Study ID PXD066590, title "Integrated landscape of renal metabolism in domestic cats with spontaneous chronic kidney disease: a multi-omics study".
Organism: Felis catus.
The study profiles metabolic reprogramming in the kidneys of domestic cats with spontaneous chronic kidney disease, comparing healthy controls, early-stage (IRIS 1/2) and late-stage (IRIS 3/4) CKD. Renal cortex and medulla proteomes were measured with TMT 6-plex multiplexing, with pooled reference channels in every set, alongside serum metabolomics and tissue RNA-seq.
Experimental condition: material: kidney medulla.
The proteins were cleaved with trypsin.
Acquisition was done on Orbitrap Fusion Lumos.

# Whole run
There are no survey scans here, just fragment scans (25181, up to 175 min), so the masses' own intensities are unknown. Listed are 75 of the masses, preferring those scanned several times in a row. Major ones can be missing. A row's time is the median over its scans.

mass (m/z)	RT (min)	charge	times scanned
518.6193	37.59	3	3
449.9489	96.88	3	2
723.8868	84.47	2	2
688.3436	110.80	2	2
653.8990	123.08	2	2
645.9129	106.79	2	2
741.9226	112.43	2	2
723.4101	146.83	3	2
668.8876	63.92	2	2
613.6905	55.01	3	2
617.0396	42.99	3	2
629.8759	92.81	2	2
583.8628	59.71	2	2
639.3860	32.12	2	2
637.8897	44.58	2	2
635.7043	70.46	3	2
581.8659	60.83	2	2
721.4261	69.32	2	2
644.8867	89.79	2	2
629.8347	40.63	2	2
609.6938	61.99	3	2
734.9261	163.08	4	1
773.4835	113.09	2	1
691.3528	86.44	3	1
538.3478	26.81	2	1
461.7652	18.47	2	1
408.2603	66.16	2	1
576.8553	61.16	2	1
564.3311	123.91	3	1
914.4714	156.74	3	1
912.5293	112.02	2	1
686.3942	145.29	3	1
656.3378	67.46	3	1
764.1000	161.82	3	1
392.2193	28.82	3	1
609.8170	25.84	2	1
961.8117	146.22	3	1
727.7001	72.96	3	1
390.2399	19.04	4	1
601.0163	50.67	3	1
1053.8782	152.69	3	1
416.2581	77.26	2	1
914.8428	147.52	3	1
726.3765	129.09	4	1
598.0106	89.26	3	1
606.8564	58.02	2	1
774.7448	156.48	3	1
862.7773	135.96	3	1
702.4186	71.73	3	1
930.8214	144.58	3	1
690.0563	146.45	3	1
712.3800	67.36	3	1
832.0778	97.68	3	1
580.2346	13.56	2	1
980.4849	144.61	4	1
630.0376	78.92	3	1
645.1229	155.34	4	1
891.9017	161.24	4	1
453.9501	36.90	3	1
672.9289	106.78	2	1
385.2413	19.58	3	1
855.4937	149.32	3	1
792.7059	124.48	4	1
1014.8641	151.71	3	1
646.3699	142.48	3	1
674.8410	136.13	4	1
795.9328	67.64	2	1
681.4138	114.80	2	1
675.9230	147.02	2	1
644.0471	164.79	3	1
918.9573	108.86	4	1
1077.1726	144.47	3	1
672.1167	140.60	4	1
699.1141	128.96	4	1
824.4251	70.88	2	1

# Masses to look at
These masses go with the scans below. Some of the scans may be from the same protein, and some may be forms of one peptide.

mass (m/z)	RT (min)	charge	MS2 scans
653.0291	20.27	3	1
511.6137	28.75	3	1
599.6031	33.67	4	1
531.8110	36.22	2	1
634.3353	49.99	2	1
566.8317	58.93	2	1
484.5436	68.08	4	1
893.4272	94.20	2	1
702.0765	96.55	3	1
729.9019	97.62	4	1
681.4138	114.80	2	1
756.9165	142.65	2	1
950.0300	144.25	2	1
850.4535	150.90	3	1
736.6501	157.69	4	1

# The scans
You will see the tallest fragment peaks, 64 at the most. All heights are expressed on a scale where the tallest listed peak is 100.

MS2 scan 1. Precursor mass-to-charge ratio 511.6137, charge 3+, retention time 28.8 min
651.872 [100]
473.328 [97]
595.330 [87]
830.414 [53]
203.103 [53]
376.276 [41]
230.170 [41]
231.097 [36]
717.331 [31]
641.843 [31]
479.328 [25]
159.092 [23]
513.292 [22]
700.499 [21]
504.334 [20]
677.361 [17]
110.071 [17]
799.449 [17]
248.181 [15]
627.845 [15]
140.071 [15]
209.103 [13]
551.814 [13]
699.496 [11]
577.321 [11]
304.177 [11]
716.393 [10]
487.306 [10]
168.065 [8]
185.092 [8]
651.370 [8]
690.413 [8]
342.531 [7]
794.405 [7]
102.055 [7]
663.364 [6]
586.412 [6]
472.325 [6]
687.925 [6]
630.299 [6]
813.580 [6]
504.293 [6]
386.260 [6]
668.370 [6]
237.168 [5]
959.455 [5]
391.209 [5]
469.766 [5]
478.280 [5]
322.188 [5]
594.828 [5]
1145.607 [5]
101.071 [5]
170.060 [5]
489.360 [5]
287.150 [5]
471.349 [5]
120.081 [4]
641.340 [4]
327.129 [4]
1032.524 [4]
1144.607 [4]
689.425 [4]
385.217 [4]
Possible identities:
1) (tmt)-TC(cam)VFGHEPK(tmt), probability 85%
Source protein: Adenosine 3'-phospho 5'-phosphosulfate transporter 1 (SLC35B2, A0ABI7Y231)
Fragment annotation:
651.872 [100] "n/a"
473.328 [97] "y2"
595.330 [87] "n/a"
830.414 [53] "n/a"
203.103 [53] "n/a"
376.276 [41] "y1"
230.170 [41] "whole tag"
231.097 [36] "n/a"
717.331 [31] "n/a"
641.843 [31] "n/a"
479.328 [25] "n/a"
159.092 [23] "n/a"
513.292 [22] "y7-NH3(2+)"
700.499 [21] "n/a"
504.334 [20] "n/a"
677.361 [17] "n/a"
110.071 [17] "imm. H"
799.449 [17] "n/a"
248.181 [15] "n/a"
627.845 [15] "n/a"
140.071 [15] "n/a"
209.103 [13] "n/a"
551.814 [13] "n/a"
699.496 [11] "n/a"
577.321 [11] "n/a"
304.177 [11] "n/a"
716.393 [10] "n/a"
487.306 [10] "n/a"
168.065 [8] "n/a"
185.092 [8] "n/a"
651.370 [8] "n/a"
690.413 [8] "n/a"
342.531 [7] "n/a"
794.405 [7] "b5"
102.055 [7] "imm. E"
663.364 [6] "n/a"
586.412 [6] "n/a"
472.325 [6] "n/a"
687.925 [6] "n/a"
630.299 [6] "n/a"
813.580 [6] "n/a"
504.293 [6] "n/a"
386.260 [6] "n/a"
668.370 [6] "n/a"
237.168 [5] "y2(2+)"
959.455 [5] "n/a"
391.209 [5] "n/a"
469.766 [5] "n/a"
478.280 [5] "n/a"
322.188 [5] "n/a"
594.828 [5] "n/a"
1145.607 [5] "n/a"
101.071 [5] "n/a"
170.060 [5] "n/a"
489.360 [5] "n/a"
287.150 [5] "n/a"
471.349 [5] "n/a"
120.081 [4] "imm. F"
641.340 [4] "n/a"
327.129 [4] "n/a"
1032.524 [4] "n/a"
1144.607 [4] "n/a"
689.425 [4] "n/a"
385.217 [4] "n/a"

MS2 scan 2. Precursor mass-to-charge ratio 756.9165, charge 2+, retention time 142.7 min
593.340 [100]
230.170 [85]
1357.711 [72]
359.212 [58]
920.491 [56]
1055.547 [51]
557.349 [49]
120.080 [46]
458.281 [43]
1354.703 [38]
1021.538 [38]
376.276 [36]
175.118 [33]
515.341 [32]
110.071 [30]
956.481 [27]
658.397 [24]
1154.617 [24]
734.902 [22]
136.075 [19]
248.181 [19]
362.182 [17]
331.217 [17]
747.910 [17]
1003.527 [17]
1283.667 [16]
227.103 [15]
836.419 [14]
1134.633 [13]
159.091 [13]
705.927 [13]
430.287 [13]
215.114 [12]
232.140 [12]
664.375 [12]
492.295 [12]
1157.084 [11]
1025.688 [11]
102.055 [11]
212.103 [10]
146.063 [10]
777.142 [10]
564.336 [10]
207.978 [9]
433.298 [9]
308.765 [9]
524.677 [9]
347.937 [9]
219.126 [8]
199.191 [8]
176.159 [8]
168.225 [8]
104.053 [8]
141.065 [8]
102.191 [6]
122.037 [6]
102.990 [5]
Possible identities:
1) (tmt)-EVVTLRC(cam)NHR, probability 95%
Source protein: G-protein coupled receptors family 3 profile domain-containing protein (GRM2, A0ABI7ZXV5)
Fragment annotation:
593.340 [100] "n/a"
230.170 [85] "whole tag"
1357.711 [72] "n/a"
359.212 [58] "b1"
920.491 [56] "n/a"
1055.547 [51] "y8"
557.349 [49] "b3"
120.080 [46] "n/a"
458.281 [43] "b2"
1354.703 [38] "n/a"
1021.538 [38] "n/a"
376.276 [36] "n/a"
175.118 [33] "y1"
515.341 [32] "n/a"
110.071 [30] "imm. H"
956.481 [27] "y7"
658.397 [24] "b4"
1154.617 [24] "y9"
734.902 [22] "n/a"
136.075 [19] "n/a"
248.181 [19] "n/a"
362.182 [17] "n/a"
331.217 [17] "a1"
747.910 [17] "precursor-H2O(2+)"
1003.527 [17] "n/a"
1283.667 [16] "n/a"
227.103 [15] "n/a"
836.419 [14] "n/a"
1134.633 [13] "n/a"
159.091 [13] "n/a"
705.927 [13] "n/a"
430.287 [13] "a2"
215.114 [12] "n/a"
232.140 [12] "n/a"
664.375 [12] "n/a"
492.295 [12] "n/a"
1157.084 [11] "n/a"
1025.688 [11] "n/a"
102.055 [11] "imm. E"
212.103 [10] "n/a"
146.063 [10] "n/a"
777.142 [10] "n/a"
564.336 [10] "n/a"
207.978 [9] "n/a"
433.298 [9] "n/a"
308.765 [9] "n/a"
524.677 [9] "n/a"
347.937 [9] "n/a"
219.126 [8] "n/a"
199.191 [8] "n/a"
176.159 [8] "n/a"
168.225 [8] "n/a"
104.053 [8] "n/a"
141.065 [8] "n/a"
102.191 [6] "n/a"
122.037 [6] "n/a"
102.990 [5] "n/a"

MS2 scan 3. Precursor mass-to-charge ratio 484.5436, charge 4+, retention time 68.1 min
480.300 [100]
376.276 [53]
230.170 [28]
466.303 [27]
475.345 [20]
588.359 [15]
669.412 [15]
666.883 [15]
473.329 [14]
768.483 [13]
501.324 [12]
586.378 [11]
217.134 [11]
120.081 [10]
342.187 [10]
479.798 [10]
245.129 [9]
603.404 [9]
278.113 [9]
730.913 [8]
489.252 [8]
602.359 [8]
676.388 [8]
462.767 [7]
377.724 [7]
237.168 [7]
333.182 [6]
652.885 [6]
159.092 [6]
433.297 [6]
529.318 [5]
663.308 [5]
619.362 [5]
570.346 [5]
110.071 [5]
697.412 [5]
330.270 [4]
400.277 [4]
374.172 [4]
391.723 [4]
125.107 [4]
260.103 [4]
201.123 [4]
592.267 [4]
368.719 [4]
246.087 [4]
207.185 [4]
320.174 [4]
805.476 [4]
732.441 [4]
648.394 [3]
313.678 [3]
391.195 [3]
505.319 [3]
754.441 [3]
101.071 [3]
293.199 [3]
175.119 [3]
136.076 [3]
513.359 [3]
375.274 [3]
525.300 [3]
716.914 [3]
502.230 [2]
Possible identities:
1) (tmt)-DSGLK(tmt)PFEQVK(tmt), probability 99%
Source protein: Long-chain-fatty-acid--CoA ligase (ACSL1, A0ABI7X0R7)
Fragment annotation:
480.300 [100] "b5(2+)"
376.276 [53] "y1"
230.170 [28] "whole tag"
466.303 [27] "n/a"
475.345 [20] "y2"
588.359 [15] "n/a"
669.412 [15] "n/a"
666.883 [15] "b8(2+)"
473.329 [14] "n/a"
768.483 [13] "n/a"
501.324 [12] "n/a"
586.378 [11] "y3-NH3"
217.134 [11] "internal PF-CO"
120.081 [10] "imm. F"
342.187 [10] "n/a"
479.798 [10] "n/a"
245.129 [9] "internal PF"
603.404 [9] "y3"
278.113 [9] "n/a"
730.913 [8] "b9(2+)"
489.252 [8] "b3"
602.359 [8] "b7(2+)"
676.388 [8] "n/a"
462.767 [7] "n/a"
377.724 [7] "n/a"
237.168 [7] "n/a"
333.182 [6] "n/a"
652.885 [6] "n/a"
159.092 [6] "n/a"
433.297 [6] "n/a"
529.318 [5] "n/a"
663.308 [5] "n/a"
619.362 [5] "n/a"
570.346 [5] "n/a"
110.071 [5] "n/a"
697.412 [5] "n/a"
330.270 [4] "n/a"
400.277 [4] "n/a"
374.172 [4] "internal PFE"
391.723 [4] "n/a"
125.107 [4] "n/a"
260.103 [4] "n/a"
201.123 [4] "n/a"
592.267 [4] "n/a"
368.719 [4] "n/a"
246.087 [4] "n/a"
207.185 [4] "n/a"
320.174 [4] "n/a"
805.476 [4] "n/a"
732.441 [4] "y4"
648.394 [3] "n/a"
313.678 [3] "n/a"
391.195 [3] "n/a"
505.319 [3] "n/a"
754.441 [3] "n/a"
101.071 [3] "imm. Q"
293.199 [3] "n/a"
175.119 [3] "n/a"
136.076 [3] "n/a"
513.359 [3] "n/a"
375.274 [3] "n/a"
525.300 [3] "n/a"
716.914 [3] "n/a"
502.230 [2] "internal PFEQ"

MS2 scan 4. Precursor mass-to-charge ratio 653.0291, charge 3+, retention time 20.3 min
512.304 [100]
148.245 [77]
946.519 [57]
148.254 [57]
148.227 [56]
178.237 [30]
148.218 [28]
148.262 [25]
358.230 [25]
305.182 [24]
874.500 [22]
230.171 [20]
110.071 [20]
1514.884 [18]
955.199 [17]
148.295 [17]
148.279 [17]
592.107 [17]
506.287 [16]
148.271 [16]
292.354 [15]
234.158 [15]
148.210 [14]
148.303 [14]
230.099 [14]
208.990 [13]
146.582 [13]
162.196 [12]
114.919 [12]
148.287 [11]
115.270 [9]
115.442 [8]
Possible identities:
1) (tmt)-GAPGPPPAHGAALQPHPR, probability 90%
Source protein: LIM zinc-binding domain-containing protein (TRIP6, A0ABI7W8S2)
Fragment annotation:
512.304 [100] "b4"
148.245 [77] "n/a"
946.519 [57] "y9"
148.254 [57] "n/a"
148.227 [56] "n/a"
178.237 [30] "n/a"
148.218 [28] "n/a"
148.262 [25] "n/a"
358.230 [25] "b2"
305.182 [24] "n/a"
874.500 [22] "b8"
230.171 [20] "whole tag"
110.071 [20] "imm. H"
1514.884 [18] "n/a"
955.199 [17] "n/a"
148.295 [17] "n/a"
148.279 [17] "n/a"
592.107 [17] "n/a"
506.287 [16] "y4"
148.271 [16] "n/a"
292.354 [15] "n/a"
234.158 [15] "n/a"
148.210 [14] "n/a"
148.303 [14] "n/a"
230.099 [14] "n/a"
208.990 [13] "n/a"
146.582 [13] "n/a"
162.196 [12] "n/a"
114.919 [12] "n/a"
148.287 [11] "n/a"
115.270 [9] "n/a"
115.442 [8] "n/a"

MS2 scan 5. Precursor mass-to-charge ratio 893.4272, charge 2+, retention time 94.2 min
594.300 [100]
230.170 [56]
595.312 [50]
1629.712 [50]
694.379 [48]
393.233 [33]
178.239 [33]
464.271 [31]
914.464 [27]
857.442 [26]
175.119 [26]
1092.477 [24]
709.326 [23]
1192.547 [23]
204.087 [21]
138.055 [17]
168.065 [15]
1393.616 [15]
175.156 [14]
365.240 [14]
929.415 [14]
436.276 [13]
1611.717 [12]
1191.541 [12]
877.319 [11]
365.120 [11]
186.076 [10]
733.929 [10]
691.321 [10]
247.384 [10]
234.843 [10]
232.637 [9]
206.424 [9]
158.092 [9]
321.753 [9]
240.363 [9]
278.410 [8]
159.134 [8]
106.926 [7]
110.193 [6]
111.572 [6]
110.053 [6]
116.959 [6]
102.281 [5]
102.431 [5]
Possible identities: unidentified

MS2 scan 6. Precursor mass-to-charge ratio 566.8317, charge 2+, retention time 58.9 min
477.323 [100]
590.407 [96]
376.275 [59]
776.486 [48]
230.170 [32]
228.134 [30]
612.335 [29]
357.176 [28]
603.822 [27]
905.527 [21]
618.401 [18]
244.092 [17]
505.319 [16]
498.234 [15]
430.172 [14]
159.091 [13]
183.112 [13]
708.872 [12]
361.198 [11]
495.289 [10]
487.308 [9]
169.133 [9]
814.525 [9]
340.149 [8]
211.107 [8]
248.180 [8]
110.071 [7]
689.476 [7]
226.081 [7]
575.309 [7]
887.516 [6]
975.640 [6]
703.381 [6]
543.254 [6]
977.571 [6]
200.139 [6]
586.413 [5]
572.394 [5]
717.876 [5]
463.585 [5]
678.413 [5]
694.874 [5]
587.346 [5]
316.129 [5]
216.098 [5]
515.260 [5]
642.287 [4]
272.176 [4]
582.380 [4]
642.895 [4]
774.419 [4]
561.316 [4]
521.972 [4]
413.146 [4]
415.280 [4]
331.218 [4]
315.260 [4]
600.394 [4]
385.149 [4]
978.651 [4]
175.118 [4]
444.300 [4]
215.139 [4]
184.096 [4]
Possible identities:
1) INEWLTK(tmt), probability 98%
Source protein: Caldesmon 1 (CALD1, A0ABI7WYJ1)
Fragment annotation:
477.323 [100] "y2"
590.407 [96] "y3"
376.275 [59] "y1"
776.486 [48] "y4"
230.170 [32] "whole tag"
228.134 [30] "b2"
612.335 [29] "n/a"
357.176 [28] "b3"
603.822 [27] "n/a"
905.527 [21] "y5"
618.401 [18] "n/a"
244.092 [17] "internal NE"
505.319 [16] "n/a"
498.234 [15] "n/a"
430.172 [14] "internal NEW"
159.091 [13] "imm. W"
183.112 [13] "n/a"
708.872 [12] "n/a"
361.198 [11] "n/a"
495.289 [10] "n/a"
487.308 [9] "n/a"
169.133 [9] "n/a"
814.525 [9] "n/a"
340.149 [8] "b3-NH3"
211.107 [8] "b2-NH3"
248.180 [8] "n/a"
110.071 [7] "n/a"
689.476 [7] "n/a"
226.081 [7] "internal NE-H2O"
575.309 [7] "n/a"
887.516 [6] "y5-H2O"
975.640 [6] "n/a"
703.381 [6] "n/a"
543.254 [6] "b4"
977.571 [6] "n/a"
200.139 [6] "a2"
586.413 [5] "n/a"
572.394 [5] "y3-H2O"
717.876 [5] "n/a"
463.585 [5] "n/a"
678.413 [5] "n/a"
694.874 [5] "n/a"
587.346 [5] "n/a"
316.129 [5] "internal EW"
216.098 [5] "internal NE-CO"
515.260 [5] "a4"
642.287 [4] "n/a"
272.176 [4] "n/a"
582.380 [4] "n/a"
642.895 [4] "n/a"
774.419 [4] "n/a"
561.316 [4] "n/a"
521.972 [4] "n/a"
413.146 [4] "n/a"
415.280 [4] "n/a"
331.218 [4] "n/a"
315.260 [4] "n/a"
600.394 [4] "n/a"
385.149 [4] "n/a"
978.651 [4] "n/a"
175.118 [4] "n/a"
444.300 [4] "n/a"
215.139 [4] "internal LT"
184.096 [4] "n/a"

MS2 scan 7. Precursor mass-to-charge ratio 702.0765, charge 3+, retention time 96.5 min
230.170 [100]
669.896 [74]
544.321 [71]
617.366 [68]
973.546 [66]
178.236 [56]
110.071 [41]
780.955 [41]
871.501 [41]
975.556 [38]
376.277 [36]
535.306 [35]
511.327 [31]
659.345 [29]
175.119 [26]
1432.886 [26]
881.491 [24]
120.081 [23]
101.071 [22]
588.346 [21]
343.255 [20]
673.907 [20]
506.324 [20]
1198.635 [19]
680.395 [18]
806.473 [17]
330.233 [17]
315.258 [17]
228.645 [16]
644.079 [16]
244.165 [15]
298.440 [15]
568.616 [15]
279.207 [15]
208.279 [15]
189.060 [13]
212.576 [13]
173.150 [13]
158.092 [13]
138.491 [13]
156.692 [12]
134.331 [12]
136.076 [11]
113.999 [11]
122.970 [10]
Possible identities:
1) (tmt)-LYTGK(tmt)PDLVN(deam)GLQAR, probability 99%
Source protein: Ergosterol biosynthesis 28 homolog (ERG28, A0ABI7ZZM7)
Fragment annotation:
230.170 [100] "whole tag"
669.896 [74] "n/a"
544.321 [71] "y5"
617.366 [68] "b7(2+)"
973.546 [66] "n/a"
178.236 [56] "n/a"
110.071 [41] "n/a"
780.955 [41] "b10(2+)"
871.501 [41] "y8"
975.556 [38] "n/a"
376.277 [36] "n/a"
535.306 [35] "n/a"
511.327 [31] "b5(2+)"
659.345 [29] "y6"
175.119 [26] "y1"
1432.886 [26] "n/a"
881.491 [24] "y14(2+)"
120.081 [23] "n/a"
101.071 [22] "imm. Q"
588.346 [21] "n/a"
343.255 [20] "b1"
673.907 [20] "b8(2+)"
506.324 [20] "b2"
1198.635 [19] "n/a"
680.395 [18] "n/a"
806.473 [17] "n/a"
330.233 [17] "n/a"
315.258 [17] "a1"
228.645 [16] "n/a"
644.079 [16] "n/a"
244.165 [15] "n/a"
298.440 [15] "n/a"
568.616 [15] "n/a"
279.207 [15] "n/a"
208.279 [15] "n/a"
189.060 [13] "n/a"
212.576 [13] "n/a"
173.150 [13] "n/a"
158.092 [13] "y1-NH3"
138.491 [13] "n/a"
156.692 [12] "n/a"
134.331 [12] "n/a"
136.076 [11] "imm. Y"
113.999 [11] "n/a"
122.970 [10] "n/a"

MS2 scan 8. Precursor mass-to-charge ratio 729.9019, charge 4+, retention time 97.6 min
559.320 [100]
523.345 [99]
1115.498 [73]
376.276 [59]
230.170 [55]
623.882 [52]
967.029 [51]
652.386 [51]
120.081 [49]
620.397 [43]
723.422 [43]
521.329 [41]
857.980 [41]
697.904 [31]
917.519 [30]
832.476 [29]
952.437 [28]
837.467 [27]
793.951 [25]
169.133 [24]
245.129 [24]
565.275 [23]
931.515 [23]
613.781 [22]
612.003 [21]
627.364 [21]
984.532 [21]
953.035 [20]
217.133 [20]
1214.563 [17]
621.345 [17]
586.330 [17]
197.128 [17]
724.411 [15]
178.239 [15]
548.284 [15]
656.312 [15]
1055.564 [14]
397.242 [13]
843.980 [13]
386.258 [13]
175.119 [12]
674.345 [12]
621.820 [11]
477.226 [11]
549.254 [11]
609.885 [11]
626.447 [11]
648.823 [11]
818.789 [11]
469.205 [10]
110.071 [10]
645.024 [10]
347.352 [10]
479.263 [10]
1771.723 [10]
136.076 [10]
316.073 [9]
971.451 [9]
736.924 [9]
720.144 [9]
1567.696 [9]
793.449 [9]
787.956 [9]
Possible identities:
1) YK(tmt)VPDGK(tmt)PENQFAFNAEFK(tmt), probability 98%
Source protein: inorganic diphosphatase (PPA1, A0ABI7YW96)
Fragment annotation:
559.320 [100] "n/a"
523.345 [99] "y2"
1115.498 [73] "n/a"
376.276 [59] "y1"
230.170 [55] "whole tag"
623.882 [52] "b7(2+)"
967.029 [51] "b13(2+)"
652.386 [51] "y3"
120.081 [49] "imm. F"
620.397 [43] "b3"
723.422 [43] "y4"
521.329 [41] "b2"
857.980 [41] "b11(2+)"
697.904 [31] "n/a"
917.519 [30] "n/a"
832.476 [29] "b5"
952.437 [28] "n/a"
837.467 [27] "y5"
793.951 [25] "b10(2+)"
169.133 [24] "internal VP-CO"
245.129 [24] "n/a"
565.275 [23] "n/a"
931.515 [23] "b12(2+)"
613.781 [22] "n/a"
612.003 [21] "n/a"
627.364 [21] "internal PDGK(tmt)"
984.532 [21] "y6"
953.035 [20] "n/a"
217.133 [20] "n/a"
1214.563 [17] "n/a"
621.345 [17] "b12(3+)"
586.330 [17] "n/a"
197.128 [17] "internal VP"
724.411 [15] "n/a"
178.239 [15] "n/a"
548.284 [15] "n/a"
656.312 [15] "n/a"
1055.564 [14] "y7"
397.242 [13] "n/a"
843.980 [13] "n/a"
386.258 [13] "n/a"
175.119 [12] "n/a"
674.345 [12] "n/a"
621.820 [11] "n/a"
477.226 [11] "n/a"
549.254 [11] "n/a"
609.885 [11] "n/a"
626.447 [11] "n/a"
648.823 [11] "n/a"
818.789 [11] "n/a"
469.205 [10] "internal PENQ"
110.071 [10] "n/a"
645.024 [10] "b13(3+)"
347.352 [10] "n/a"
479.263 [10] "n/a"
1771.723 [10] "n/a"
136.076 [10] "imm. Y"
316.073 [9] "n/a"
971.451 [9] "n/a"
736.924 [9] "b9(2+)"
720.144 [9] "n/a"
1567.696 [9] "n/a"
793.449 [9] "n/a"
787.956 [9] "n/a"

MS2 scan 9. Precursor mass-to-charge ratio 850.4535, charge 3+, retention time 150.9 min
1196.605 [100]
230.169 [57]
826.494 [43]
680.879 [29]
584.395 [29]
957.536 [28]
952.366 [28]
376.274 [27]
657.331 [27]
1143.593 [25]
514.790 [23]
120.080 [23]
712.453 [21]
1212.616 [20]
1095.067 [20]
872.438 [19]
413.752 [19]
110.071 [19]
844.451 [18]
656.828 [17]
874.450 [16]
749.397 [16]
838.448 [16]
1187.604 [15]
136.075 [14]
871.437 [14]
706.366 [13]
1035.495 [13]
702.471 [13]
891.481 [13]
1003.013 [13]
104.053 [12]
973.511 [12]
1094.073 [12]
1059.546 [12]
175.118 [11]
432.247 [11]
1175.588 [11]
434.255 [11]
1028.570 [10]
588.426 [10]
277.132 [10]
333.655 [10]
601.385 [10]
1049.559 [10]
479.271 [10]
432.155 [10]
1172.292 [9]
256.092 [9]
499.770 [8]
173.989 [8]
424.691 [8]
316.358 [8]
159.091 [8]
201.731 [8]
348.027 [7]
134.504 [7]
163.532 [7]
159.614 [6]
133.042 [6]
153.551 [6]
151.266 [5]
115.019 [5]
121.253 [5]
Possible identities:
1) (tmt)-MALEAEVSELRAELSSLQTSR, probability 90%
Source protein: Myosin heavy chain 14 (MYH14, A0ABI8A7B1)
Fragment annotation:
1196.605 [100] "n/a"
230.169 [57] "whole tag"
826.494 [43] "n/a"
680.879 [29] "y12(2+)"
584.395 [29] "n/a"
957.536 [28] "n/a"
952.366 [28] "n/a"
376.274 [27] "n/a"
657.331 [27] "n/a"
1143.593 [25] "n/a"
514.790 [23] "n/a"
120.080 [23] "n/a"
712.453 [21] "n/a"
1212.616 [20] "n/a"
1095.067 [20] "y20(2+)"
872.438 [19] "n/a"
413.752 [19] "n/a"
110.071 [19] "n/a"
844.451 [18] "precursor-H2O(3+)"
656.828 [17] "n/a"
874.450 [16] "b6"
749.397 [16] "n/a"
838.448 [16] "y15(2+)"
1187.604 [15] "n/a"
136.075 [14] "n/a"
871.437 [14] "n/a"
706.366 [13] "n/a"
1035.495 [13] "n/a"
702.471 [13] "n/a"
891.481 [13] "y8"
1003.013 [13] "y18(2+)"
104.053 [12] "imm. M"
973.511 [12] "b7"
1094.073 [12] "b18(2+)"
1059.546 [12] "y19(2+)"
175.118 [11] "y1"
432.247 [11] "b2"
1175.588 [11] "n/a"
434.255 [11] "n/a"
1028.570 [10] "n/a"
588.426 [10] "n/a"
277.132 [10] "n/a"
333.655 [10] "n/a"
601.385 [10] "n/a"
1049.559 [10] "n/a"
479.271 [10] "n/a"
432.155 [10] "n/a"
1172.292 [9] "n/a"
256.092 [9] "n/a"
499.770 [8] "n/a"
173.989 [8] "n/a"
424.691 [8] "n/a"
316.358 [8] "n/a"
159.091 [8] "n/a"
201.731 [8] "n/a"
348.027 [7] "n/a"
134.504 [7] "n/a"
163.532 [7] "n/a"
159.614 [6] "n/a"
133.042 [6] "n/a"
153.551 [6] "n/a"
151.266 [5] "n/a"
115.019 [5] "n/a"
121.253 [5] "n/a"

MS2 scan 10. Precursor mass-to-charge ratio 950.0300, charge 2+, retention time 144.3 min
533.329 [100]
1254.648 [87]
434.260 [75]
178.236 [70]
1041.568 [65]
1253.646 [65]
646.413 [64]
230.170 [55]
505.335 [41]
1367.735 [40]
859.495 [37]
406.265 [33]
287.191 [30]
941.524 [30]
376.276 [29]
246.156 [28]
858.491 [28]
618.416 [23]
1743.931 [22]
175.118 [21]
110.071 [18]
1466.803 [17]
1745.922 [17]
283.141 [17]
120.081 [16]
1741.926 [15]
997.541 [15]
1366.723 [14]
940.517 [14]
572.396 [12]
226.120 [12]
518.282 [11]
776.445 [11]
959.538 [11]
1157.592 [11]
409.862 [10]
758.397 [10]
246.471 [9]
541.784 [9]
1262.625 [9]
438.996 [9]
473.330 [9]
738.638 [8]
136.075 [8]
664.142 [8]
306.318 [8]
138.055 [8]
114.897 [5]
Possible identities:
1) (tmt)-GFVLPDTPQGLLGEAR, probability 99%
Source protein: Endoglin (ENG, A0ABI8ALR9)
Fragment annotation:
533.329 [100] "b3"
1254.648 [87] "y12 iso1"
434.260 [75] "b2"
178.236 [70] "n/a"
1041.568 [65] "y10"
1253.646 [65] "y12"
646.413 [64] "b4"
230.170 [55] "whole tag"
505.335 [41] "a3"
1367.735 [40] "n/a"
859.495 [37] "n/a"
406.265 [33] "a2"
287.191 [30] "b1"
941.524 [30] "precursor-NH3(2+)"
376.276 [29] "n/a"
246.156 [28] "y2"
858.491 [28] "b6"
618.416 [23] "a4"
1743.931 [22] "n/a"
175.118 [21] "y1"
110.071 [18] "n/a"
1466.803 [17] "n/a"
1745.922 [17] "n/a"
283.141 [17] "internal PQG"
120.081 [16] "imm. F"
1741.926 [15] "n/a"
997.541 [15] "n/a"
1366.723 [14] "y13"
940.517 [14] "y9"
572.396 [12] "n/a"
226.120 [12] "internal PQ"
518.282 [11] "n/a"
776.445 [11] "n/a"
959.538 [11] "b7"
1157.592 [11] "n/a"
409.862 [10] "n/a"
758.397 [10] "n/a"
246.471 [9] "n/a"
541.784 [9] "n/a"
1262.625 [9] "n/a"
438.996 [9] "n/a"
473.330 [9] "n/a"
738.638 [8] "n/a"
136.075 [8] "n/a"
664.142 [8] "n/a"
306.318 [8] "n/a"
138.055 [8] "n/a"
114.897 [5] "n/a"

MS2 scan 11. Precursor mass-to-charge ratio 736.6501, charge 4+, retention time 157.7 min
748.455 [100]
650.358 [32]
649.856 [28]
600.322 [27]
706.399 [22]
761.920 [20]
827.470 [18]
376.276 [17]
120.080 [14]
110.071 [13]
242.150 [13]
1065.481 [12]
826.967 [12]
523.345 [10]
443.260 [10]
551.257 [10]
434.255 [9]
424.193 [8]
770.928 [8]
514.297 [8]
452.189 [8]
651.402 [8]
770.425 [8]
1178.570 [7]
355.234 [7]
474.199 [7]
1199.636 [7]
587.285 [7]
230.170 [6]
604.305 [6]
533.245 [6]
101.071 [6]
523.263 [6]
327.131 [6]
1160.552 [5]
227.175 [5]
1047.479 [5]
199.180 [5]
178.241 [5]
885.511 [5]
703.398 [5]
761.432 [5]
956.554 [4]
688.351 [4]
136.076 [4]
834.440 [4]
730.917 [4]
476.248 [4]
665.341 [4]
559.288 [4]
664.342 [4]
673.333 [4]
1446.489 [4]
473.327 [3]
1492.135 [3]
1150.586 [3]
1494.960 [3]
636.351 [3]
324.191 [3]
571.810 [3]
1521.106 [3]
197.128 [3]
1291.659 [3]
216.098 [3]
Possible identities:
1) QSGAFLSTSEGLILQLVGDAAHPQFK(tmt), probability 99%
Source protein: Isochorismatase domain containing 2 (A0ABI7ZZQ1)
Fragment annotation:
748.455 [100] "y4"
650.358 [32] "y10(2+) iso1"
649.856 [28] "y10(2+)"
600.322 [27] "y9(2+)"
706.399 [22] "y11(2+)"
761.920 [20] "y12-NH3(2+)"
827.470 [18] "y13(2+) iso1"
376.276 [17] "y1"
120.080 [14] "imm. F"
110.071 [13] "imm. H"
242.150 [13] "internal LQ"
1065.481 [12] "b11"
826.967 [12] "y13(2+)"
523.345 [10] "y2"
443.260 [10] "y5(2+)"
551.257 [10] "n/a"
434.255 [9] "n/a"
424.193 [8] "n/a"
770.928 [8] "y12(2+) iso1"
514.297 [8] "y7(2+)"
452.189 [8] "n/a"
651.402 [8] "y3"
770.425 [8] "y12(2+)"
1178.570 [7] "b12"
355.234 [7] "internal ILQ"
474.199 [7] "b5-NH3"
1199.636 [7] "y9"
587.285 [7] "b6-NH3"
230.170 [6] "whole tag"
604.305 [6] "b6"
533.245 [6] "n/a"
101.071 [6] "a1"
523.263 [6] "n/a"
327.131 [6] "b4-NH3"
1160.552 [5] "b12-H2O"
227.175 [5] "internal LI"
1047.479 [5] "b11-H2O"
199.180 [5] "internal LI-CO"
178.241 [5] "n/a"
885.511 [5] "y5"
703.398 [5] "n/a"
761.432 [5] "n/a"
956.554 [4] "y6"
688.351 [4] "n/a"
136.076 [4] "n/a"
834.440 [4] "n/a"
730.917 [4] "n/a"
476.248 [4] "n/a"
665.341 [4] "n/a"
559.288 [4] "n/a"
664.342 [4] "n/a"
673.333 [4] "b7-H2O"
1446.489 [4] "n/a"
473.327 [3] "n/a"
1492.135 [3] "n/a"
1150.586 [3] "n/a"
1494.960 [3] "n/a"
636.351 [3] "n/a"
324.191 [3] "n/a"
571.810 [3] "y8(2+)"
1521.106 [3] "n/a"
197.128 [3] "n/a"
1291.659 [3] "b13"
216.098 [3] "b2"

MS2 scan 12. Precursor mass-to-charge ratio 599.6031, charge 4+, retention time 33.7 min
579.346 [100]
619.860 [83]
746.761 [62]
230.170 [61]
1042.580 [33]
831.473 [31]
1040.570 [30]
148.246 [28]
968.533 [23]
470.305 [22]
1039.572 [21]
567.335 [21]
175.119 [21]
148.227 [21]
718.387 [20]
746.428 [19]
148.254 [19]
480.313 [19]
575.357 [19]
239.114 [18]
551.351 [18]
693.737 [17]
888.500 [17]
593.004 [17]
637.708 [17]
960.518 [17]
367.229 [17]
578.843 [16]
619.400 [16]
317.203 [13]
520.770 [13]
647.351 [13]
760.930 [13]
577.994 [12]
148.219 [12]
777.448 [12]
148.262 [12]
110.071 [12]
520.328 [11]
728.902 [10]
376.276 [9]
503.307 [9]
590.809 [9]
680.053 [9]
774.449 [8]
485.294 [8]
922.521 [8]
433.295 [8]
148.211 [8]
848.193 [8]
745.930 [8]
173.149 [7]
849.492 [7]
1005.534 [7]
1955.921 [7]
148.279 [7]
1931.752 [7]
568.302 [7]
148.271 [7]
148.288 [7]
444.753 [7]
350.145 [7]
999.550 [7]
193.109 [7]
Possible identities:
1) (tmt)-SPAPK(tmt)PSDLRPGDVSGK(tmt), probability 99%
Source protein: Caldesmon 1 (CALD1, A0ABI7WYJ1)
Fragment annotation:
579.346 [100] "y9(2+)"
619.860 [83] "b8(2+)"
746.761 [62] "n/a"
230.170 [61] "whole tag"
1042.580 [33] "n/a"
831.473 [31] "n/a"
1040.570 [30] "n/a"
148.246 [28] "n/a"
968.533 [23] "n/a"
470.305 [22] "b5(2+)"
1039.572 [21] "n/a"
567.335 [21] "n/a"
175.119 [21] "n/a"
148.227 [21] "n/a"
718.387 [20] "n/a"
746.428 [19] "n/a"
148.254 [19] "n/a"
480.313 [19] "n/a"
575.357 [19] "n/a"
239.114 [18] "n/a"
551.351 [18] "n/a"
693.737 [17] "y16(3+)"
888.500 [17] "y7"
593.004 [17] "b13(3+)"
637.708 [17] "y14(3+)"
960.518 [17] "n/a"
367.229 [17] "n/a"
578.843 [16] "n/a"
619.400 [16] "y4"
317.203 [13] "b1"
520.770 [13] "n/a"
647.351 [13] "n/a"
760.930 [13] "n/a"
577.994 [12] "n/a"
148.219 [12] "n/a"
777.448 [12] "n/a"
148.262 [12] "n/a"
110.071 [12] "n/a"
520.328 [11] "y3"
728.902 [10] "y12(2+)"
376.276 [9] "y1"
503.307 [9] "b10(3+)"
590.809 [9] "n/a"
680.053 [9] "n/a"
774.449 [8] "n/a"
485.294 [8] "b3"
922.521 [8] "n/a"
433.295 [8] "y2"
148.211 [8] "n/a"
848.193 [8] "n/a"
745.930 [8] "n/a"
173.149 [7] "n/a"
849.492 [7] "n/a"
1005.534 [7] "n/a"
1955.921 [7] "n/a"
148.279 [7] "n/a"
1931.752 [7] "n/a"
568.302 [7] "n/a"
148.271 [7] "n/a"
148.288 [7] "n/a"
444.753 [7] "y7(2+)"
350.145 [7] "n/a"
999.550 [7] "n/a"
193.109 [7] "n/a"

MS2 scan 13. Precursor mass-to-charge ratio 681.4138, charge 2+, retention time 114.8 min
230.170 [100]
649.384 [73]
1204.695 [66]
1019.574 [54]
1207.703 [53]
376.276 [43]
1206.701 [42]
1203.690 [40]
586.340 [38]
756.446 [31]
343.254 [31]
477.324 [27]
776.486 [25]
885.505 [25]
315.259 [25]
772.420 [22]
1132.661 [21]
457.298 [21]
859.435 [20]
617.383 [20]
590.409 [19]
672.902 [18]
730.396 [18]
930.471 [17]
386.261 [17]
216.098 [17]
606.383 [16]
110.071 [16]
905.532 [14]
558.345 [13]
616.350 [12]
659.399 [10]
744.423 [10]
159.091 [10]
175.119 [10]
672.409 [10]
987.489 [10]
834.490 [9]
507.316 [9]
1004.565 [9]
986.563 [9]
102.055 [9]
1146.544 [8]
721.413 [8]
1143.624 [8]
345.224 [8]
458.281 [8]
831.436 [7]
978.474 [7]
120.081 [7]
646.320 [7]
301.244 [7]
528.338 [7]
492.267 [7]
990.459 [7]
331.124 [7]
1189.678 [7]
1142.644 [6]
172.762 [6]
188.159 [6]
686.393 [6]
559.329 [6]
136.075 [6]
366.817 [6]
Against scan 6, this peptide measures about 229.16 Da heavier. The peaks in common include scan 6's y1, y2, y3, y4 and y5. Moved by the same mass: that scan's b2 to 457.298, b3 to 586.340, b4 to 772.420.
Possible identities:
1) (tmt)-INEWLTK(tmt), probability 99%
Source protein: Caldesmon 1 (CALD1, A0ABI7WYJ1)
Fragment annotation:
230.170 [100] "whole tag"
649.384 [73] "n/a"
1204.695 [66] "n/a"
1019.574 [54] "y6"
1207.703 [53] "n/a"
376.276 [43] "y1"
1206.701 [42] "n/a"
1203.690 [40] "n/a"
586.340 [38] "b3"
756.446 [31] "n/a"
343.254 [31] "b1"
477.324 [27] "y2"
776.486 [25] "y4"
885.505 [25] "b5"
315.259 [25] "a1"
772.420 [22] "b4"
1132.661 [21] "n/a"
457.298 [21] "b2"
859.435 [20] "n/a"
617.383 [20] "n/a"
590.409 [19] "y3"
672.902 [18] "precursor-NH3(2+)"
730.396 [18] "n/a"
930.471 [17] "n/a"
386.261 [17] "n/a"
216.098 [17] "n/a"
606.383 [16] "n/a"
110.071 [16] "n/a"
905.532 [14] "y5"
558.345 [13] "a3"
616.350 [12] "n/a"
659.399 [10] "n/a"
744.423 [10] "a4"
159.091 [10] "imm. W"
175.119 [10] "n/a"
672.409 [10] "precursor-H2O(2+)"
987.489 [10] "n/a"
834.490 [9] "n/a"
507.316 [9] "n/a"
1004.565 [9] "n/a"
986.563 [9] "n/a"
102.055 [9] "imm. E"
1146.544 [8] "n/a"
721.413 [8] "n/a"
1143.624 [8] "n/a"
345.224 [8] "n/a"
458.281 [8] "n/a"
831.436 [7] "n/a"
978.474 [7] "n/a"
120.081 [7] "n/a"
646.320 [7] "n/a"
301.244 [7] "n/a"
528.338 [7] "n/a"
492.267 [7] "n/a"
990.459 [7] "n/a"
331.124 [7] "n/a"
1189.678 [7] "n/a"
1142.644 [6] "n/a"
172.762 [6] "n/a"
188.159 [6] "n/a"
686.393 [6] "n/a"
559.329 [6] "n/a"
136.075 [6] "n/a"
366.817 [6] "n/a"

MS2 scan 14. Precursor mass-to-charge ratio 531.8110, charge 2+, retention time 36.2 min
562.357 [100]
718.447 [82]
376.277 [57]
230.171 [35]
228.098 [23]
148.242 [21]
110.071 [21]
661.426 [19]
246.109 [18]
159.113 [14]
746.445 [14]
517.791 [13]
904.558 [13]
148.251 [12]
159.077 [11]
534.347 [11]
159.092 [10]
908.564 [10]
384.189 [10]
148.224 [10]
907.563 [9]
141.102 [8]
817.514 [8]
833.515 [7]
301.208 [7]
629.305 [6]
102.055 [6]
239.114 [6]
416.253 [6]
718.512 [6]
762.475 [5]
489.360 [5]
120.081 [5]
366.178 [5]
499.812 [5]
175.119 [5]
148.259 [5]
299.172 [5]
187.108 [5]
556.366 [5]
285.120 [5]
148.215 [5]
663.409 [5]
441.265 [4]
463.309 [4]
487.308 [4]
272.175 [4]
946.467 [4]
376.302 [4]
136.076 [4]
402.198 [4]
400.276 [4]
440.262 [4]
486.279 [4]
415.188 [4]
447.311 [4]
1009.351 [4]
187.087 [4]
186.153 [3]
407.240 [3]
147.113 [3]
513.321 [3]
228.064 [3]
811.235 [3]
Possible identities:
1) TGSVGVWK(tmt), probability 99%
Source protein: Transporter (SLC6A18, A0ABI7VSZ6)
Fragment annotation:
562.357 [100] "y2"
718.447 [82] "y4"
376.277 [57] "y1"
230.171 [35] "whole tag"
228.098 [23] "b3-H2O"
148.242 [21] "n/a"
110.071 [21] "n/a"
661.426 [19] "y3"
246.109 [18] "b3"
159.113 [14] "internal SV-CO"
746.445 [14] "n/a"
517.791 [13] "n/a"
904.558 [13] "n/a"
148.251 [12] "n/a"
159.077 [11] "b2"
534.347 [11] "n/a"
159.092 [10] "imm. W"
908.564 [10] "n/a"
384.189 [10] "b5-H2O"
148.224 [10] "n/a"
907.563 [9] "n/a"
141.102 [8] "n/a"
817.514 [8] "y5"
833.515 [7] "n/a"
301.208 [7] "n/a"
629.305 [6] "n/a"
102.055 [6] "n/a"
239.114 [6] "n/a"
416.253 [6] "n/a"
718.512 [6] "n/a"
762.475 [5] "n/a"
489.360 [5] "n/a"
120.081 [5] "n/a"
366.178 [5] "n/a"
499.812 [5] "n/a"
175.119 [5] "n/a"
148.259 [5] "n/a"
299.172 [5] "n/a"
187.108 [5] "internal SV"
556.366 [5] "n/a"
285.120 [5] "n/a"
148.215 [5] "n/a"
663.409 [5] "n/a"
441.265 [4] "n/a"
463.309 [4] "n/a"
487.308 [4] "n/a"
272.175 [4] "n/a"
946.467 [4] "n/a"
376.302 [4] "n/a"
136.076 [4] "n/a"
402.198 [4] "b5"
400.276 [4] "n/a"
440.262 [4] "n/a"
486.279 [4] "n/a"
415.188 [4] "n/a"
447.311 [4] "n/a"
1009.351 [4] "n/a"
187.087 [4] "n/a"
186.153 [3] "n/a"
407.240 [3] "n/a"
147.113 [3] "n/a"
513.321 [3] "n/a"
228.064 [3] "n/a"
811.235 [3] "n/a"

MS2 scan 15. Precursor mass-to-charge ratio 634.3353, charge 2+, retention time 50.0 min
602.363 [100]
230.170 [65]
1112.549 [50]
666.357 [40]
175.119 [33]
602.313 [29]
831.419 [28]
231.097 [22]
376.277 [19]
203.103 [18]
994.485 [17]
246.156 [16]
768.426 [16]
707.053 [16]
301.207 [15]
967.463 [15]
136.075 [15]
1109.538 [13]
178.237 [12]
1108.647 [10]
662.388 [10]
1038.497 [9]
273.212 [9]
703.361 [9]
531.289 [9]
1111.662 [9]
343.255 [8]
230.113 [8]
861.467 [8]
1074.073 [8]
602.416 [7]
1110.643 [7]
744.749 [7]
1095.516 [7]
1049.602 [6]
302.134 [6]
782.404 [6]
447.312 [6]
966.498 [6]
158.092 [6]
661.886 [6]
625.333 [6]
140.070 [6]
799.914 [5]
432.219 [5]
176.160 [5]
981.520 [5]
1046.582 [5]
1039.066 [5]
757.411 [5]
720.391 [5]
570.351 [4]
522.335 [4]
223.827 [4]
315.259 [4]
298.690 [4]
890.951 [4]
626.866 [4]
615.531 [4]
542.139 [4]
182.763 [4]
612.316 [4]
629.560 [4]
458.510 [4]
Possible identities:
1) (tmt)-AWDTQYVR, probability 99%
Source protein: Transporter (SLC6A18, A0ABI7VSZ6)
Fragment annotation:
602.363 [100] "n/a"
230.170 [65] "whole tag"
1112.549 [50] "n/a"
666.357 [40] "y5"
175.119 [33] "y1"
602.313 [29] "b3"
831.419 [28] "b5"
231.097 [22] "n/a"
376.277 [19] "n/a"
203.103 [18] "n/a"
994.485 [17] "b6"
246.156 [16] "n/a"
768.426 [16] "n/a"
707.053 [16] "n/a"
301.207 [15] "b1"
967.463 [15] "y7"
136.075 [15] "imm. Y"
1109.538 [13] "n/a"
178.237 [12] "n/a"
1108.647 [10] "n/a"
662.388 [10] "n/a"
1038.497 [9] "n/a"
273.212 [9] "a1"
703.361 [9] "b4"
531.289 [9] "n/a"
1111.662 [9] "n/a"
343.255 [8] "n/a"
230.113 [8] "n/a"
861.467 [8] "n/a"
1074.073 [8] "n/a"
602.416 [7] "n/a"
1110.643 [7] "n/a"
744.749 [7] "n/a"
1095.516 [7] "n/a"
1049.602 [6] "n/a"
302.134 [6] "n/a"
782.404 [6] "n/a"
447.312 [6] "n/a"
966.498 [6] "n/a"
158.092 [6] "y1-NH3"
661.886 [6] "n/a"
625.333 [6] "precursor-H2O(2+)"
140.070 [6] "n/a"
799.914 [5] "n/a"
432.219 [5] "n/a"
176.160 [5] "n/a"
981.520 [5] "n/a"
1046.582 [5] "n/a"
1039.066 [5] "n/a"
757.411 [5] "n/a"
720.391 [5] "n/a"
570.351 [4] "n/a"
522.335 [4] "n/a"
223.827 [4] "n/a"
315.259 [4] "n/a"
298.690 [4] "n/a"
890.951 [4] "n/a"
626.866 [4] "n/a"
615.531 [4] "n/a"
542.139 [4] "n/a"
182.763 [4] "n/a"
612.316 [4] "n/a"
629.560 [4] "n/a"
458.510 [4] "n/a"

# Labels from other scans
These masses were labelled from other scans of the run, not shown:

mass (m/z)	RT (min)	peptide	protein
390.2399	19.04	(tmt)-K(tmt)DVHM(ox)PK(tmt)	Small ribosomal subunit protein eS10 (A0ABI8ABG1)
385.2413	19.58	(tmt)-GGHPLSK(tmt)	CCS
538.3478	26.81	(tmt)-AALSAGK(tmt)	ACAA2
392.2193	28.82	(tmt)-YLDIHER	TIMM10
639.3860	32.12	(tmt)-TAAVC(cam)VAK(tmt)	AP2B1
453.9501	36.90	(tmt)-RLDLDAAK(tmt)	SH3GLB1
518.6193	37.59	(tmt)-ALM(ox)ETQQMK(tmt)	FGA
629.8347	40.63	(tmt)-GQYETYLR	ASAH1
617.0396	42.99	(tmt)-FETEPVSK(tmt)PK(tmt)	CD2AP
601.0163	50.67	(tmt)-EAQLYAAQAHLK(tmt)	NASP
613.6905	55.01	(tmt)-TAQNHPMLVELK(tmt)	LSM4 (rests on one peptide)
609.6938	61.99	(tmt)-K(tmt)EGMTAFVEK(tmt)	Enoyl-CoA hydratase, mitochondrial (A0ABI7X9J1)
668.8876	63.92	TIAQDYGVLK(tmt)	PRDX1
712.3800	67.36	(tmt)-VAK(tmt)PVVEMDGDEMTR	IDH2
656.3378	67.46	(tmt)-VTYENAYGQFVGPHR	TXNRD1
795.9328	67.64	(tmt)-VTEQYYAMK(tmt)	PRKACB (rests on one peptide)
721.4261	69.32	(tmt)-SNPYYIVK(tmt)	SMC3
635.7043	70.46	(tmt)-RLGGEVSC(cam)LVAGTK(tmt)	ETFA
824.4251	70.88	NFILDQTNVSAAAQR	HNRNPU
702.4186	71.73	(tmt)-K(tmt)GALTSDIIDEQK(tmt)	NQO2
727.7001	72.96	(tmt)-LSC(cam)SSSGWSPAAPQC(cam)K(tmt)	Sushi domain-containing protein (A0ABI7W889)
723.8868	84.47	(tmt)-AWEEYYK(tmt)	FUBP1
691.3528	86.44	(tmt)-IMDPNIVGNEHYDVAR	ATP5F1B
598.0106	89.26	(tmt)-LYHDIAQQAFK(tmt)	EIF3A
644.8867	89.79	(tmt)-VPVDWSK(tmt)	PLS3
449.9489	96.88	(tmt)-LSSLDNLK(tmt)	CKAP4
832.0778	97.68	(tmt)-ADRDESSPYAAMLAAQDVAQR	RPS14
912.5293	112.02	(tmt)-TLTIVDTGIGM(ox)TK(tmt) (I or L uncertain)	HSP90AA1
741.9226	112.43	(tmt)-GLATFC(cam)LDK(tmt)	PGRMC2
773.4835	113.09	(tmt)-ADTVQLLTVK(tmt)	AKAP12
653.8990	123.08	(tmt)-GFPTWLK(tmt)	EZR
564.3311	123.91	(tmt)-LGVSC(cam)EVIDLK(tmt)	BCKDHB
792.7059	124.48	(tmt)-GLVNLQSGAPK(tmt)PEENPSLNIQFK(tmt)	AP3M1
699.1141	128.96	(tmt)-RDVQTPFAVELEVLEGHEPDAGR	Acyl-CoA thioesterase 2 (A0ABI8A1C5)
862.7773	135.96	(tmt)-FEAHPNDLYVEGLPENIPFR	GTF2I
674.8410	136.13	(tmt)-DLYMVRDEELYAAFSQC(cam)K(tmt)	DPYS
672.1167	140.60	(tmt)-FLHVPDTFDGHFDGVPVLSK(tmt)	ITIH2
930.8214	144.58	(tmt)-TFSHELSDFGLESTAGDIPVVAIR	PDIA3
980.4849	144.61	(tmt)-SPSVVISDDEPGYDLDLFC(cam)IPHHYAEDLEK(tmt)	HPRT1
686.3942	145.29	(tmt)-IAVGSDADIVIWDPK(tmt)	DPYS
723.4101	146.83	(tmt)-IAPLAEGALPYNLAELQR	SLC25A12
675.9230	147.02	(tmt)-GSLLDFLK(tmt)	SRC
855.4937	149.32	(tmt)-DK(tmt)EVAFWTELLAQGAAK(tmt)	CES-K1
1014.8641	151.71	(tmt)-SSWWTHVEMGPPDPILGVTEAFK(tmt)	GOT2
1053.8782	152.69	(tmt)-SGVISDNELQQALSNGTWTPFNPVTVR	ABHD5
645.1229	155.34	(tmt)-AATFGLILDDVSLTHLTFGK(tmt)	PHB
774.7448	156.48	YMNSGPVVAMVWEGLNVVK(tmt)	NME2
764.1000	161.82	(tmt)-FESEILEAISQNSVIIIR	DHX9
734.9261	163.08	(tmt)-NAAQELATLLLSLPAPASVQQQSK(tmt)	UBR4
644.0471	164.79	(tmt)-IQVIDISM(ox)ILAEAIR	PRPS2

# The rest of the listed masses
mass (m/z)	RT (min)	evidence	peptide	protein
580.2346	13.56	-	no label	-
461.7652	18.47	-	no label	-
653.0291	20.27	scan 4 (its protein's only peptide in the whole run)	(tmt)-GAPGPPPAHGAALQPHPR	TRIP6 (rests on one peptide)
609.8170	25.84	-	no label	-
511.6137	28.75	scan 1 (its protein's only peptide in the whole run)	(tmt)-TC(cam)VFGHEPK(tmt)	SLC35B2 (rests on one peptide)
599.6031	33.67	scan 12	(tmt)-SPAPK(tmt)PSDLRPGDVSGK(tmt)	CALD1
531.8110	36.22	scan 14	TGSVGVWK(tmt)	SLC6A18
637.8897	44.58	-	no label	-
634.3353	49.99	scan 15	(tmt)-AWDTQYVR	SLC6A18
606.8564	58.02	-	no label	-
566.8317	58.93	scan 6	INEWLTK(tmt)	CALD1
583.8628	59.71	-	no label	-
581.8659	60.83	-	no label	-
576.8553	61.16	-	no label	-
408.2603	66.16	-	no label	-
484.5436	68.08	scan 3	(tmt)-DSGLK(tmt)PFEQVK(tmt)	ACSL1
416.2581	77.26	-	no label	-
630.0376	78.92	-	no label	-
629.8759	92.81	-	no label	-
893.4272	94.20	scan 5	no label	-
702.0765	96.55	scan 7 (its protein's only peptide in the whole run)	(tmt)-LYTGK(tmt)PDLVN(deam)GLQAR	ERG28 (rests on one peptide)
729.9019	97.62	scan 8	YK(tmt)VPDGK(tmt)PENQFAFNAEFK(tmt)	PPA1
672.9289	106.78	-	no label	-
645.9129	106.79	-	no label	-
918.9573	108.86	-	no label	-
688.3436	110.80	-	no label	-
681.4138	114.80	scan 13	(tmt)-INEWLTK(tmt)	CALD1
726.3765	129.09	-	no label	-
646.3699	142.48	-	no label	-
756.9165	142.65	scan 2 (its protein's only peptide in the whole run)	(tmt)-EVVTLRC(cam)NHR	GRM2 (rests on one peptide)
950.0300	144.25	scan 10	(tmt)-GFVLPDTPQGLLGEAR	ENG
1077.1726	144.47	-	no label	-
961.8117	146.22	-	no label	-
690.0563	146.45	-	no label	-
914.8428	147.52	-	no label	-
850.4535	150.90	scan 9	(tmt)-MALEAEVSELRAELSSLQTSR	MYH14
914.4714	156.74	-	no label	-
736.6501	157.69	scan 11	QSGAFLSTSEGLILQLVGDAAHPQFK(tmt)	Isochorismatase domain containing 2 (A0ABI7ZZQ1)
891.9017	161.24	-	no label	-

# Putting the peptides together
- Scans 6, 12 and 13: 2 peptides of Caldesmon 1 (CALD1, A0ABI7WYJ1). These scans cover residues 743-749 and 756-772 of its 790 residues.
- Scans 14 and 15: 2 peptides of Transporter (SLC6A18, A0ABI7VSZ6). These scans cover residues 84-91 and 548-555 of its 609 residues.